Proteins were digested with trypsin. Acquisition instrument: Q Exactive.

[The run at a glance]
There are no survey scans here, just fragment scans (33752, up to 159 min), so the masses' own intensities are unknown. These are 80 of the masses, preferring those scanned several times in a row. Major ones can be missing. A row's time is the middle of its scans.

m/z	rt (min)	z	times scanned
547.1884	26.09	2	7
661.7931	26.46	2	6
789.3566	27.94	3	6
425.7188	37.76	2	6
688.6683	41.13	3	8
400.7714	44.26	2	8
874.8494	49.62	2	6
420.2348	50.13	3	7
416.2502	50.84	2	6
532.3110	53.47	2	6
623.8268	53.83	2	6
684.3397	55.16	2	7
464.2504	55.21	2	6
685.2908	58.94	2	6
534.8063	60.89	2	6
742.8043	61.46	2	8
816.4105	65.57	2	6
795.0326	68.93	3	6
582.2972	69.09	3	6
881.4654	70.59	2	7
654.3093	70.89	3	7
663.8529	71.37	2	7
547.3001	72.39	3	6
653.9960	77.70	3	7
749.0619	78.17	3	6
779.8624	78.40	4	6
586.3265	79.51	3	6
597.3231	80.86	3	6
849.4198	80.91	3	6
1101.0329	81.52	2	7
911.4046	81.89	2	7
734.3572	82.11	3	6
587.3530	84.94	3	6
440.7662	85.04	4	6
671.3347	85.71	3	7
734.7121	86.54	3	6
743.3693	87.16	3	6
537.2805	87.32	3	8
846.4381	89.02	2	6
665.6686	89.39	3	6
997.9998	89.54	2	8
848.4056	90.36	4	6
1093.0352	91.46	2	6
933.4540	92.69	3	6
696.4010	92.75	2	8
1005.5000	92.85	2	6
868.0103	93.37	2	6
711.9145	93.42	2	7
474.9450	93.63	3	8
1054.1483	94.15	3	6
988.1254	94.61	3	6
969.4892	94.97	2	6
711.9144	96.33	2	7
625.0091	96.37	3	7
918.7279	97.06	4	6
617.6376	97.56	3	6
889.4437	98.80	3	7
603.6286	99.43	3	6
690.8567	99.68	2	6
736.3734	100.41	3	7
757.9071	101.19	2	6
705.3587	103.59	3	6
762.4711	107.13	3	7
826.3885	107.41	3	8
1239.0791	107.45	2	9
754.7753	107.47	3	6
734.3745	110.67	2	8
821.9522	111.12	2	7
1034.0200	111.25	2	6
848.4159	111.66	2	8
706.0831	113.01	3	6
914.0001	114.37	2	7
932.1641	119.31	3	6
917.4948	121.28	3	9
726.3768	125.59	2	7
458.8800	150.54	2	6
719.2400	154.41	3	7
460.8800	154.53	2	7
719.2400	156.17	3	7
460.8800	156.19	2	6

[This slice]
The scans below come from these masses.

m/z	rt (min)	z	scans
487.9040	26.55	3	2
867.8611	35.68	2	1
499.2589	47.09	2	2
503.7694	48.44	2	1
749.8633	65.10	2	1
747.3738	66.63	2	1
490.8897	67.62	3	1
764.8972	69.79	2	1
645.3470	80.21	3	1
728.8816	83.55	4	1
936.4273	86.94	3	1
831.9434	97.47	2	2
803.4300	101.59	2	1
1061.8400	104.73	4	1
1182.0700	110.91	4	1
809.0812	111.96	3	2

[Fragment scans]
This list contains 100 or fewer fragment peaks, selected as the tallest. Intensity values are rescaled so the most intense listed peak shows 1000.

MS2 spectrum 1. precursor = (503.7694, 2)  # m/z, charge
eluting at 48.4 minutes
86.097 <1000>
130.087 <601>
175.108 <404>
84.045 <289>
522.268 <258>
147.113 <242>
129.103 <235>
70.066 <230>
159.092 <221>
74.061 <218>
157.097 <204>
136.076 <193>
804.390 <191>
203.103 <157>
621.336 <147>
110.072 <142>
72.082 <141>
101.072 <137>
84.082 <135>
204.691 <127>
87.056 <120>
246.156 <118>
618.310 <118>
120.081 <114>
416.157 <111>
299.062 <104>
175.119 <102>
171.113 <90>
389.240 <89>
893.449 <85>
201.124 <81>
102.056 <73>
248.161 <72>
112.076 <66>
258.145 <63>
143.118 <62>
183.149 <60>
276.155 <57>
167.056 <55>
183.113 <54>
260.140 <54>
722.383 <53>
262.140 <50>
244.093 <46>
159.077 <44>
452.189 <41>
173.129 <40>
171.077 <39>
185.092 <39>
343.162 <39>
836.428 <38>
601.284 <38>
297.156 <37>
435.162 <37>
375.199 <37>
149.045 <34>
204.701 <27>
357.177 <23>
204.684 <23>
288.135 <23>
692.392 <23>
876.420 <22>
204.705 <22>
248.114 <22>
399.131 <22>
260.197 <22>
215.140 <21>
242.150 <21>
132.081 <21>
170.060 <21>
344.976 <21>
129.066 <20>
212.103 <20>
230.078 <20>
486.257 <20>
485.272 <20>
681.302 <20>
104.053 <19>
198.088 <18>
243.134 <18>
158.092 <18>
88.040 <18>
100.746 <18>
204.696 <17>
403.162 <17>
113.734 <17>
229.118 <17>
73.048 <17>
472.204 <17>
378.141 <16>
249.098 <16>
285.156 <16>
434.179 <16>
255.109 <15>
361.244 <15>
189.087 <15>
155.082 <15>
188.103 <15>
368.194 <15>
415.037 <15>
ID: LGNTVFEAR
Assignment confidence: medium
Other possibilities: none
Assigned peaks: 72.082: imm V, 74.061: imm T, 84.045: imm E-H2O, 86.097: imm L/I, 87.056: imm N, 102.056: imm E, 120.081: imm F, 143.118: a2, 158.092: y1-NH3, 171.113: b2, 175.119: y1, 246.156: y2, 285.156: b3, 368.194: b4-H2O, 375.199: y3, 485.272: b5, 522.268: y4, 621.336: y5, 722.383: y6, 836.428: y7, 876.420: y8-NH3, 893.449: y8

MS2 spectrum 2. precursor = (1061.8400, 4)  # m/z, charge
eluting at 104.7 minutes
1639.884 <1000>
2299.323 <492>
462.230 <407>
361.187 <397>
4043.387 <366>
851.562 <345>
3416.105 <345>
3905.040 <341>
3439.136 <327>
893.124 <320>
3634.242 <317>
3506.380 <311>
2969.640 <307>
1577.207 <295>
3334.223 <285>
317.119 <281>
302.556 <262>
ID: NVFIIGATNRPDIIDPAILRPGRLDQLIYIPLPDEASR isolated at M+2
Assignment confidence: low
Other possibilities: NVFIIGATNRPDIIDPAILRPGRLDQ[Deamidated]LIYIPLPDEASR isolated at M+1 (very low); NVFIIGATN[Deamidated]RPDIIDPAILRPGRLDQLIYIPLPDEASR isolated at M+1 (very low)
Assigned peaks (first sequence): 361.187: b3, 462.230: y4, 1639.884: b15, 2969.640: b27

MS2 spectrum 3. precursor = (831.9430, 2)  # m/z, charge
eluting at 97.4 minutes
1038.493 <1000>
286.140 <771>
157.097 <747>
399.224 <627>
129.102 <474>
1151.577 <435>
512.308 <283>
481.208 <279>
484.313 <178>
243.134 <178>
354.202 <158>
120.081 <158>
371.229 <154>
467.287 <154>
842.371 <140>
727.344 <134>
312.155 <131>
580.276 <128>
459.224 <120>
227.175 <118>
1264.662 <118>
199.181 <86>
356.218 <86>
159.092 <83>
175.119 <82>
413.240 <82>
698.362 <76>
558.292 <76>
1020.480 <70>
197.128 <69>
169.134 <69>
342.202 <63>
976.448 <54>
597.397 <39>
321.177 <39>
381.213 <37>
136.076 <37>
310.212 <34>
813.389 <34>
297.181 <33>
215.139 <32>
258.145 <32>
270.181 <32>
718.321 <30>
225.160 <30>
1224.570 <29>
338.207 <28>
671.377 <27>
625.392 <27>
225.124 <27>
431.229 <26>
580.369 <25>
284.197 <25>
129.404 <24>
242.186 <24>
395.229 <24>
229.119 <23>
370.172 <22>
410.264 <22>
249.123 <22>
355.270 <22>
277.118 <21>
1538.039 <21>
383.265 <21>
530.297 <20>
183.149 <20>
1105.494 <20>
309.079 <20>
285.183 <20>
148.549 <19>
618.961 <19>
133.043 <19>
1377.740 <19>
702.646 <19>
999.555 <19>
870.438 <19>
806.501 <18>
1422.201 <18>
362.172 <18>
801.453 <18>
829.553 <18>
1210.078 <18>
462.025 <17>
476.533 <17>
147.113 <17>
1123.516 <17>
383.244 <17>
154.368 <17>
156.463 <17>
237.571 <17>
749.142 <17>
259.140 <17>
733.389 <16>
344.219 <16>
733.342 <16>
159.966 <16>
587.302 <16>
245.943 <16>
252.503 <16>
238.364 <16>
ID: GVELILPVDFVC[Carbamidomethyl]SSK
Assignment confidence: high
Other possibilities: none
Assigned peaks: 120.081: imm F, 129.102: a2, 133.043: imm C(cam), 147.113: y1, 157.097: b2, 169.134: PV-CO internal, 197.128: PV internal, 199.181: LI-CO internal, 215.139: EL-CO internal, 225.124: EL-H2O internal, 227.175: LI internal, 229.119: VE internal, 243.134: EL internal, 258.145: a3, 286.140: b3, 310.212: LPV internal, 312.155: PVD internal, 321.177: y3, 338.207: ELI-H2O internal, 342.202: VEL internal, 356.218: ELI internal, 362.172: VDF internal, 371.229: a4, 381.213: b4-H2O, 399.224: b4, 459.224: PVDF internal, 481.208: y4, 484.313: a5, 512.308: b5, 558.292: PVDFV internal, 580.276: y5, 597.397: a6, 625.392: b6, 718.321: PVDFVC[Carbamidomethyl] internal, 727.344: y6, 842.371: y7, 1020.480: y9-H2O, 1038.493: y9, 1151.577: y10, 1264.662: y11, 1377.740: y12

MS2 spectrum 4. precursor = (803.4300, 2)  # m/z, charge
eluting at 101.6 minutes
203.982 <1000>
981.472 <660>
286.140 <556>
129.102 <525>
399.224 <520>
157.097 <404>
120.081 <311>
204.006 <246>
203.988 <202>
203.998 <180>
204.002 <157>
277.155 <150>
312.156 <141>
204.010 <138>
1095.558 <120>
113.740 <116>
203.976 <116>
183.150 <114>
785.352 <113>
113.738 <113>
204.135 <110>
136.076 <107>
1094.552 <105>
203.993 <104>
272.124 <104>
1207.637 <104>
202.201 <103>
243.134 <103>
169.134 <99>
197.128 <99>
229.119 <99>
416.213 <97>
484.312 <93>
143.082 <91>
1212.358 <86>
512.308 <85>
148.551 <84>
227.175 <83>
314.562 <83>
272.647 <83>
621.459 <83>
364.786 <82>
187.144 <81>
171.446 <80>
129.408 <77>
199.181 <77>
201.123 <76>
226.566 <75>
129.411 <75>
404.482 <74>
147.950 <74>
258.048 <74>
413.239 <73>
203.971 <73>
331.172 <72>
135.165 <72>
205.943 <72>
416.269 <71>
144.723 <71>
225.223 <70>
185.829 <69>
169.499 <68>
Against scan 3, this peptide measures about 57.03 Da lighter. The peaks in common include scan 3's b2, b3, b4 and b5. Shifted by that mass: scan 3's y7 to 785.352, y9 to 981.472, y10 to 1094.552, y11 to 1207.637.
ID: GVELILPVDFVCSSK
Assignment confidence: medium
Other possibilities: none
Assigned peaks: 120.081: imm F, 129.102: a2, 157.097: b2, 286.140: b3, 312.156: PVD internal, 399.224: b4, 484.312: a5, 512.308: b5, 785.352: y7, 981.472: y9, 1094.552: y10, 1095.558: y10 isotope, 1207.637: y11

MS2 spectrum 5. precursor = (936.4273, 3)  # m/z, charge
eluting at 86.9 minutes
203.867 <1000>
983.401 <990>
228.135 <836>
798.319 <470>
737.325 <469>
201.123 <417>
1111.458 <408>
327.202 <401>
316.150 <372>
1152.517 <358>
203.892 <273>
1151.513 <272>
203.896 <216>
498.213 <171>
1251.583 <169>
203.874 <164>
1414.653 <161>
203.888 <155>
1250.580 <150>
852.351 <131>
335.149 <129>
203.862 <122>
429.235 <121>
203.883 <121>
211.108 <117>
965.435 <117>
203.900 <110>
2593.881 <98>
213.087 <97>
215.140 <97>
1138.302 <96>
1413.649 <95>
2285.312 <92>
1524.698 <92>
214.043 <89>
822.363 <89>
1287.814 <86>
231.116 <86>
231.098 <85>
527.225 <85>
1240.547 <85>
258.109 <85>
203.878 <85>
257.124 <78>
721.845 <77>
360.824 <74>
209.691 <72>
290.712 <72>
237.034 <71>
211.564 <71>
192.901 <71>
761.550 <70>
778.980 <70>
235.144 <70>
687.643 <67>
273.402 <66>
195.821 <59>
ID: SISMTSFTQQEIETLQGQGNEYC[Carbamidomethyl]R
Assignment confidence: fairly high
Other possibilities: none
Assigned peaks: 201.123: b2, 335.149: y2, 498.213: y3, 798.319: y6, 965.435: b9-H2O, 983.401: y8, 1111.458: y9, 1240.547: b11
Apparently also in the isolation window: VQVMYVWIDGTGESMR (2+, m/z 935.95): 228.135: b2, 327.202: b3, 737.325: y7, 852.351: y8, 1151.513: y10, 1250.580: y11, 1413.649: y12

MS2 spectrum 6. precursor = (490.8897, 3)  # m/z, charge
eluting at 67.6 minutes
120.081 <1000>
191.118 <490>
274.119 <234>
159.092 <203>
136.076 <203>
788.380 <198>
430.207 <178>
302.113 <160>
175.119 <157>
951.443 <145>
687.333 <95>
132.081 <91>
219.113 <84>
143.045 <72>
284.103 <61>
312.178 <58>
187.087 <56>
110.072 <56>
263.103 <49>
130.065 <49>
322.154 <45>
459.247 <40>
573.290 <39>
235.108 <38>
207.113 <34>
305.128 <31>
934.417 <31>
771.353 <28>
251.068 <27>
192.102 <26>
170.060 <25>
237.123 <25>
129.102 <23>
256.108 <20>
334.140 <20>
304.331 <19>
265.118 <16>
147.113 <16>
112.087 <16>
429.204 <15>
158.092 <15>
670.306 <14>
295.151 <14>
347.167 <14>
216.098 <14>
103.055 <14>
ID: AFDWYTNNFHR
Assignment confidence: high
Other possibilities: none
Assigned peaks: 110.072: imm H, 112.087: imm R-NH3, 120.081: imm F, 136.076: imm Y, 158.092: y1-NH3, 159.092: imm W, 175.119: y1, 191.118: a2, 216.098: TN internal, 219.113: b2, 235.108: FD-CO internal, 237.123: YT-CO internal, 263.103: FD internal, 265.118: YT internal, 274.119: DW-CO internal, 295.151: y2-NH3, 302.113: DW internal, 312.178: y2, 334.140: b3, 459.247: y3, 573.290: y4, 670.306: y5-NH3, 687.333: y5, 771.353: y6-NH3, 788.380: y6, 934.417: y7-NH3, 951.443: y7

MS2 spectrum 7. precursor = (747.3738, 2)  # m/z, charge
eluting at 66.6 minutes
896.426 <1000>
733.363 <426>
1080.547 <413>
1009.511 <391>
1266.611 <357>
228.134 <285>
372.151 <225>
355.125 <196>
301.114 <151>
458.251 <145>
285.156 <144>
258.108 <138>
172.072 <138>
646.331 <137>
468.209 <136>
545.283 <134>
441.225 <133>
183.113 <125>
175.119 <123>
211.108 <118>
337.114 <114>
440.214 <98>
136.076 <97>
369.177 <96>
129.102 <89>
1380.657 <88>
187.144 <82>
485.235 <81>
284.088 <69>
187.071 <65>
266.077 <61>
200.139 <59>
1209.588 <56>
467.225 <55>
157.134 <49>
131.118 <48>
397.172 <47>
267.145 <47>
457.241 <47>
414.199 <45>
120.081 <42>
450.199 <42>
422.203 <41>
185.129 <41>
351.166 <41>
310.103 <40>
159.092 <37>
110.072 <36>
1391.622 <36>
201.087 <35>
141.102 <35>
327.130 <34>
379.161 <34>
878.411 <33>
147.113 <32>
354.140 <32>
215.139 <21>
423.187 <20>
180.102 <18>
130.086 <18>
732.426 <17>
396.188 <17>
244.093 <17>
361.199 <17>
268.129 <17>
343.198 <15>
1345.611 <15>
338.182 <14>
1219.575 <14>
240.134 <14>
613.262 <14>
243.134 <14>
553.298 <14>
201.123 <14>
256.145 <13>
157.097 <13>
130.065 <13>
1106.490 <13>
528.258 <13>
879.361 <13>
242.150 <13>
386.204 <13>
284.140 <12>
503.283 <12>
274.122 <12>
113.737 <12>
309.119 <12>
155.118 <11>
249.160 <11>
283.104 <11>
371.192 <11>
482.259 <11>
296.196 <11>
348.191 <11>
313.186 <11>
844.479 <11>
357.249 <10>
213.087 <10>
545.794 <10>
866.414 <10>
ID: INGEAIYSTSPWR
Assignment confidence: high
Other possibilities: none
Assigned peaks: 136.076: imm Y, 157.134: AI-CO internal, 159.092: imm W, 172.072: NG internal, 175.119: y1, 185.129: AI internal, 187.071: GE internal, 200.139: a2, 201.087: EA internal, 211.108: b2-NH3, 228.134: b2, 256.145: PW-CO internal, 258.108: GEA internal, 267.145: b3-H2O, 268.129: b3-NH3, 283.104: NGE-H2O internal, 284.140: PW internal, 285.156: b3, 301.114: NGE internal, 348.191: AIY internal, 361.199: y2, 371.192: GEAI internal, 372.151: NGEA internal, 386.204: a4, 396.188: b4-H2O, 397.172: b4-NH3, 414.199: b4, 441.225: y3-NH3, 457.241: a5, 458.251: y3, 467.225: b5-H2O, 468.209: b5-NH3, 485.235: b5, 528.258: y4-NH3, 545.283: y4, 646.331: y5, 733.363: y6, 878.411: y7-H2O, 896.426: y7, 1009.511: y8, 1080.547: y9, 1209.588: y10, 1266.611: y11, 1380.657: y12

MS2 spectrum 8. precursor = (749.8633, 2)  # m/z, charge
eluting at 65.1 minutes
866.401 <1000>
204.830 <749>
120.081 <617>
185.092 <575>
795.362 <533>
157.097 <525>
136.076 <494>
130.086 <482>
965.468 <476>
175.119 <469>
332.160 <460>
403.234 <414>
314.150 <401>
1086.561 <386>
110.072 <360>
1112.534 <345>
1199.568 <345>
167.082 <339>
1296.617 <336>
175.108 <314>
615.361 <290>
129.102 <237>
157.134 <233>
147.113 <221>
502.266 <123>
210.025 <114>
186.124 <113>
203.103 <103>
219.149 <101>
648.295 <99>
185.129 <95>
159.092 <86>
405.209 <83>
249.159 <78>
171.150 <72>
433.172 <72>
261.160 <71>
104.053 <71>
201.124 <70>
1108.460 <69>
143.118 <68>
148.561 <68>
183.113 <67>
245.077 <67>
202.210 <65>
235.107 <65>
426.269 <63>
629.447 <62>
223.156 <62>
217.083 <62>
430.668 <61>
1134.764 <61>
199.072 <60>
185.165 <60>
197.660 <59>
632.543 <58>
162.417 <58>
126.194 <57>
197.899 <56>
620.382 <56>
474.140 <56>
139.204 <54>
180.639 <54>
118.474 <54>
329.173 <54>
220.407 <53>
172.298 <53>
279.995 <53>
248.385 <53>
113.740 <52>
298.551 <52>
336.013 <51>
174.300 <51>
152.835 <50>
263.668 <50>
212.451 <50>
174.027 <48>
ID: TTPSFVAFNETER
Assignment confidence: high
Other possibilities: none
Assigned peaks: 120.081: imm F, 175.108: a2, 175.119: y1, 185.092: b2-H2O, 203.103: b2, 314.150: PSF-H2O internal, 332.160: PSF internal, 405.209: y3, 502.266: PSFVA internal, 648.295: y5, 795.362: y6, 866.401: y7, 965.468: b9, 1112.534: y9, 1199.568: y10, 1296.617: y11

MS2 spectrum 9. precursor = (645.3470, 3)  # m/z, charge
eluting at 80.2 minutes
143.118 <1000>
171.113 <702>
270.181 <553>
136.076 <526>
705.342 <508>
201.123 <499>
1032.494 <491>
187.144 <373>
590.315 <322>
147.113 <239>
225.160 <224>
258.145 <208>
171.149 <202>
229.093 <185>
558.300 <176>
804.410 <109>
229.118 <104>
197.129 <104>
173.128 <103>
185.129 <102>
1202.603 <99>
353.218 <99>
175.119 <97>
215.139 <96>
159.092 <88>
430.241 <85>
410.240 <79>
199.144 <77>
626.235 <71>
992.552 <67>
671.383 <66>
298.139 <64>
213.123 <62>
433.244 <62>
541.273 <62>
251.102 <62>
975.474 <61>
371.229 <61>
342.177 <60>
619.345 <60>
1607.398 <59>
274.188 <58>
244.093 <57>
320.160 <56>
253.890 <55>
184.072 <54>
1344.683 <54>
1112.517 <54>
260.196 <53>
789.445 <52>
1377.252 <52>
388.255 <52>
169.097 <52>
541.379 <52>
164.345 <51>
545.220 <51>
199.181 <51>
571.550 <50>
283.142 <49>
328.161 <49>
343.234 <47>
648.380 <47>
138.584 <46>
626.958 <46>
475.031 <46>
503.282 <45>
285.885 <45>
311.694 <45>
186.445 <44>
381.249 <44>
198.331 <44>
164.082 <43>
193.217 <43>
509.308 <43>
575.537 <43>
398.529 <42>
ID: GIVVYSLGIGGNVDSDQLK
Assignment confidence: high
Other possibilities: none
Assigned peaks: 136.076: imm Y, 143.118: a2, 147.113: y1, 171.113: b2, 171.149: VV-CO internal, 173.128: SL-CO internal, 199.144: VV internal, 201.123: SL internal, 229.093: GGN internal, 244.093: DQ internal, 251.102: YS internal, 258.145: SLG internal, 260.196: y2, 270.181: b3, 328.161: GGNV internal, 342.177: IGGN internal, 371.229: y3-NH3, 388.255: y3, 503.282: y4, 590.315: y5, 619.345: b6, 705.342: y6, 789.445: b8, 804.410: y7, 975.474: y9, 1032.494: y10, 1202.603: y12

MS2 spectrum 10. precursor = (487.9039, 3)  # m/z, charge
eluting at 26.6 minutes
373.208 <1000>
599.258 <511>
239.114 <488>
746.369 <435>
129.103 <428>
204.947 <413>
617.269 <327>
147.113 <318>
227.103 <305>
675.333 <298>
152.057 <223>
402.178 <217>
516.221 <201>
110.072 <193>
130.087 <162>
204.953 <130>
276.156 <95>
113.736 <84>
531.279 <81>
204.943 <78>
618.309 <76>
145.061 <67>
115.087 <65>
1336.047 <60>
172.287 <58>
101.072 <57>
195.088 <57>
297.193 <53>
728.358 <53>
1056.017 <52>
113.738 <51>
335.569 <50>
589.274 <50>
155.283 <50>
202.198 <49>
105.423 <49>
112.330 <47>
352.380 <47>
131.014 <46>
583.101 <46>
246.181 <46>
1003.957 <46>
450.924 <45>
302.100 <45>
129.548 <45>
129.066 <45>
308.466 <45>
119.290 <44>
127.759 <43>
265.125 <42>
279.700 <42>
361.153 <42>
ID: THYNTVAGSGTPEK
Assignment confidence: high
Other possibilities: none
Assigned peaks: 101.072: AG-CO internal, 110.072: imm H, 129.066: AG internal, 129.103: y1-H2O, 130.087: y1-NH3, 145.061: GS internal, 147.113: y1, 227.103: PE internal, 239.114: b2, 276.156: y2, 373.208: y3, 402.178: b3, 516.221: b4, 531.279: y5, 589.274: a5, 599.258: b5-H2O, 617.269: b5, 618.309: y6, 675.333: y7, 728.358: y8-H2O, 746.369: y8

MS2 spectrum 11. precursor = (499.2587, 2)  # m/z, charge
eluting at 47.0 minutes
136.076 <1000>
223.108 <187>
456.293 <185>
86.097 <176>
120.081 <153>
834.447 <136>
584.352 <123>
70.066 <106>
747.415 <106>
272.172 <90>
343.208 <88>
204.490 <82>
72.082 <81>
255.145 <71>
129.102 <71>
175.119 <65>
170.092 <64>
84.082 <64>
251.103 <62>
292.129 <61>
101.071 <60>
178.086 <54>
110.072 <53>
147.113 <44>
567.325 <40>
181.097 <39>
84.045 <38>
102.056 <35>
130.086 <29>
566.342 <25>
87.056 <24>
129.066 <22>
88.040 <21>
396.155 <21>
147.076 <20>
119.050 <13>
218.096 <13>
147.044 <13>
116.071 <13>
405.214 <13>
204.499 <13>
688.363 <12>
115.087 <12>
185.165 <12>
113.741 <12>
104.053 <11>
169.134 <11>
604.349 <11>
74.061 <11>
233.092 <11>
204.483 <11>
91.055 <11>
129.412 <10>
ID: YSYQLAPR
Assignment confidence: high
Other possibilities: none
Assigned peaks: 70.066: imm P, 84.045: imm Q-NH3, 86.097: imm L/I, 101.071: imm Q, 136.076: imm Y, 175.119: y1, 223.108: a2, 233.092: b2-H2O, 251.103: b2, 255.145: y2-NH3, 272.172: y2, 292.129: YQ internal, 343.208: y3, 396.155: b3-H2O, 405.214: YQL internal, 456.293: y4, 567.325: y5-NH3, 584.352: y5, 747.415: y6, 834.447: y7

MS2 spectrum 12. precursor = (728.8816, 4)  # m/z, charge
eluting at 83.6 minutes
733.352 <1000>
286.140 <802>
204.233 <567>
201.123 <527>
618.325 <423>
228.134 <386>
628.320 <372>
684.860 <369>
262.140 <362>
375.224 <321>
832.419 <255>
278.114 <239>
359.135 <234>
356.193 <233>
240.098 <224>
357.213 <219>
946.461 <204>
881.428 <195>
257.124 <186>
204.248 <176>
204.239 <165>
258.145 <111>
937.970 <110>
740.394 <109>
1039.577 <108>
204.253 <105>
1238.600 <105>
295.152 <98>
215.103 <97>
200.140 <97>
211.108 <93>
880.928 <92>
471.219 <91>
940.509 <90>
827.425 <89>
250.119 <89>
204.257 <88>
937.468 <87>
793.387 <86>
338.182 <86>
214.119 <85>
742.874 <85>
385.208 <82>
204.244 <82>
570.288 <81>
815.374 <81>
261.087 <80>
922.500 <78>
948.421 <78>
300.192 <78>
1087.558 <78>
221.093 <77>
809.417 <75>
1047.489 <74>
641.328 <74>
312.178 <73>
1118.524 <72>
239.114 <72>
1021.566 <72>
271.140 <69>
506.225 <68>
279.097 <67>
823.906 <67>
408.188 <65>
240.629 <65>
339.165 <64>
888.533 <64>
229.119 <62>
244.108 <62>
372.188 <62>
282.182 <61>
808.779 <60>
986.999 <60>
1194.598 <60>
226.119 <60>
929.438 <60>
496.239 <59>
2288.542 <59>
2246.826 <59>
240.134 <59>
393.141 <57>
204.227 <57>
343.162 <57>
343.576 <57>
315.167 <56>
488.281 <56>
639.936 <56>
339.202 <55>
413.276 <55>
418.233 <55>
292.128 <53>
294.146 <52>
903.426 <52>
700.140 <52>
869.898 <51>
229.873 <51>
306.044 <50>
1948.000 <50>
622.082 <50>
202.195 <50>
ID: GIDVQQVSLVINYDLPGNRENYIHR
Assignment confidence: high
Other possibilities: none
Assigned peaks: 258.145: a3, 282.182: VSL-H2O internal, 286.140: b3, 295.152: y2-NH3, 300.192: VSL internal, 312.178: y2, 315.167: QVS internal, 343.162: DVQ internal, 356.193: VQQ internal, 357.213: a4, 385.208: b4, 393.141: NYD internal, 413.276: SLVI internal, 471.219: DVQQ internal, 496.239: b5-NH3, 506.225: INYD internal, 628.320: y10²⁺, 641.328: b6, 684.860: y11²⁺, 740.394: b7, 809.417: b8-H2O, 823.906: y13²⁺, 827.425: b8, 880.928: y14²⁺, 922.500: b9-H2O, 937.468: y15²⁺, 937.970: y15²⁺ isotope, 940.509: b9, 986.999: y16²⁺, 1021.566: b10-H2O, 1039.577: b10, 1238.600: y10-NH3

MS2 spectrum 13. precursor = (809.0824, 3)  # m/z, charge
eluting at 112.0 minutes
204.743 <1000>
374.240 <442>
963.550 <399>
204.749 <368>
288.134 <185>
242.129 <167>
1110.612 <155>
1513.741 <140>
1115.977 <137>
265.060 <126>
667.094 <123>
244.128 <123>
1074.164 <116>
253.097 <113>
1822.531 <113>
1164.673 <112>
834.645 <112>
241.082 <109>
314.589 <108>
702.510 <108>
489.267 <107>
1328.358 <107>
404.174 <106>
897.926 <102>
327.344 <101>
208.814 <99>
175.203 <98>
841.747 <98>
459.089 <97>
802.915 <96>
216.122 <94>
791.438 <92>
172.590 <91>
ID: WTQEEEGIVDKFTLFLDGGLK
Assignment confidence: fairly high
Other possibilities: none
Assigned peaks: 288.134: b2, 374.240: y4, 489.267: y5, 963.550: y9, 1110.612: y10

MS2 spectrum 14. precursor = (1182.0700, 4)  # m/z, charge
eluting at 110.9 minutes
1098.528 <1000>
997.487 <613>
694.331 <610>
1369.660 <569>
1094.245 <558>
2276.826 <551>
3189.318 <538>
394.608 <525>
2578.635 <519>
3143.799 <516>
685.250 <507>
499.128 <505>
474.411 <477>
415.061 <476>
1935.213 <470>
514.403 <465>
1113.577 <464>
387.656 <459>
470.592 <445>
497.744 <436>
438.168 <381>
ID: not identified

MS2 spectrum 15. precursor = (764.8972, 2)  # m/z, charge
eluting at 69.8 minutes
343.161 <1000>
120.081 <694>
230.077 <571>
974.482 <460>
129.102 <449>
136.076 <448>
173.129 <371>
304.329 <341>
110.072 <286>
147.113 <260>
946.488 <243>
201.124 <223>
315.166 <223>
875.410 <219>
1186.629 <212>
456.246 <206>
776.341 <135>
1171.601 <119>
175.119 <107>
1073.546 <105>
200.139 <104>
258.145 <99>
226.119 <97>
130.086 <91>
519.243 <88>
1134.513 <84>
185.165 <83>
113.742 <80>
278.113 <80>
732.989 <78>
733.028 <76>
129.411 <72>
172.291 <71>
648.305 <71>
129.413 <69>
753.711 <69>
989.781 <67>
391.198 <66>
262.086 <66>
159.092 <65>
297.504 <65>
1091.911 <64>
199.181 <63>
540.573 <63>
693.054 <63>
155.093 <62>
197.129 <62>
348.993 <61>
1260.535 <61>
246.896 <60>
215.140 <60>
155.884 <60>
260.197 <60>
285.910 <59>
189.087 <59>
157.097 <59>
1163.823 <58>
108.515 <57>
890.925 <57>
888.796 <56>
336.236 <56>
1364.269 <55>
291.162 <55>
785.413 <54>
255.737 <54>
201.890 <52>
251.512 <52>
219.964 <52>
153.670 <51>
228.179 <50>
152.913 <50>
ID: NDILVVVEQNEEK
Assignment confidence: high
Other possibilities: none
Assigned peaks: 129.102: y1-H2O, 130.086: y1-NH3, 147.113: y1, 230.077: b2, 258.145: y2-H2O, 315.166: a3, 343.161: b3, 456.246: b4, 519.243: y4, 776.341: y6, 875.410: y7, 974.482: y8, 1073.546: y9, 1186.629: y10

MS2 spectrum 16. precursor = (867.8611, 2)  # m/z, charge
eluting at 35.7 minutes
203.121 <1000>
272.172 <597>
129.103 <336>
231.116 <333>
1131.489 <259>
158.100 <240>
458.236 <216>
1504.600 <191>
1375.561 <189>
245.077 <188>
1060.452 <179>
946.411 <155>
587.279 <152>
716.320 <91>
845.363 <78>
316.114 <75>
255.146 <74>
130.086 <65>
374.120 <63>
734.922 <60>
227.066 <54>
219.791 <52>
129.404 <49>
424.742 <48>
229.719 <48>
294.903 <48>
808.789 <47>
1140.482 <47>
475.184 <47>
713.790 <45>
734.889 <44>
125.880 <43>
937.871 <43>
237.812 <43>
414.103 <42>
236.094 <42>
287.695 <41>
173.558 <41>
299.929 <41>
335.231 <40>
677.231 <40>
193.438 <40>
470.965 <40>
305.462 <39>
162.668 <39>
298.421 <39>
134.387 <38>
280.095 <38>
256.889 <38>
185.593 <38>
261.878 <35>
ID: MVEDEANTEEEGEPR
Assignment confidence: medium
Other possibilities: none
Assigned peaks: 203.121: a2, 227.066: ED-H2O internal, 231.116: b2, 245.077: ED internal, 255.146: y2-NH3, 272.172: y2, 316.114: DEA internal, 374.120: EDE internal, 458.236: y4, 475.184: b4, 587.279: y5, 716.320: y6, 845.363: y7, 946.411: y8, 1060.452: y9, 1131.489: y10, 1375.561: y12, 1504.600: y13

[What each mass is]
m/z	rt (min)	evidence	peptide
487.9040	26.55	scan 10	THYNTVAGSGTPEK
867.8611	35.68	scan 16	MVEDEANTEEEGEPR (uncertain)
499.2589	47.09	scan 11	YSYQLAPR
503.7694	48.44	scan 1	LGNTVFEAR (uncertain)
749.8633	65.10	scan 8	TTPSFVAFNETER
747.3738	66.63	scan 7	INGEAIYSTSPWR
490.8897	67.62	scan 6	AFDWYTNNFHR
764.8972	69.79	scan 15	NDILVVVEQNEEK
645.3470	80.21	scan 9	GIVVYSLGIGGNVDSDQLK
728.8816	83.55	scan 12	GIDVQQVSLVINYDLPGNRENYIHR
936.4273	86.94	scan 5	SISMTSFTQQEIETLQGQGNEYC[Carbamidomethyl]R
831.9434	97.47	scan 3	GVELILPVDFVC[Carbamidomethyl]SSK
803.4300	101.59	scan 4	GVELILPVDFVCSSK (uncertain)
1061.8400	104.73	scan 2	NVFIIGATNRPDIIDPAILRPGRLDQLIYIPLPDEASR isolated at M+2 (only a guess)
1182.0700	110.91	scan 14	unlabelled
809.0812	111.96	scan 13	WTQEEEGIVDKFTLFLDGGLK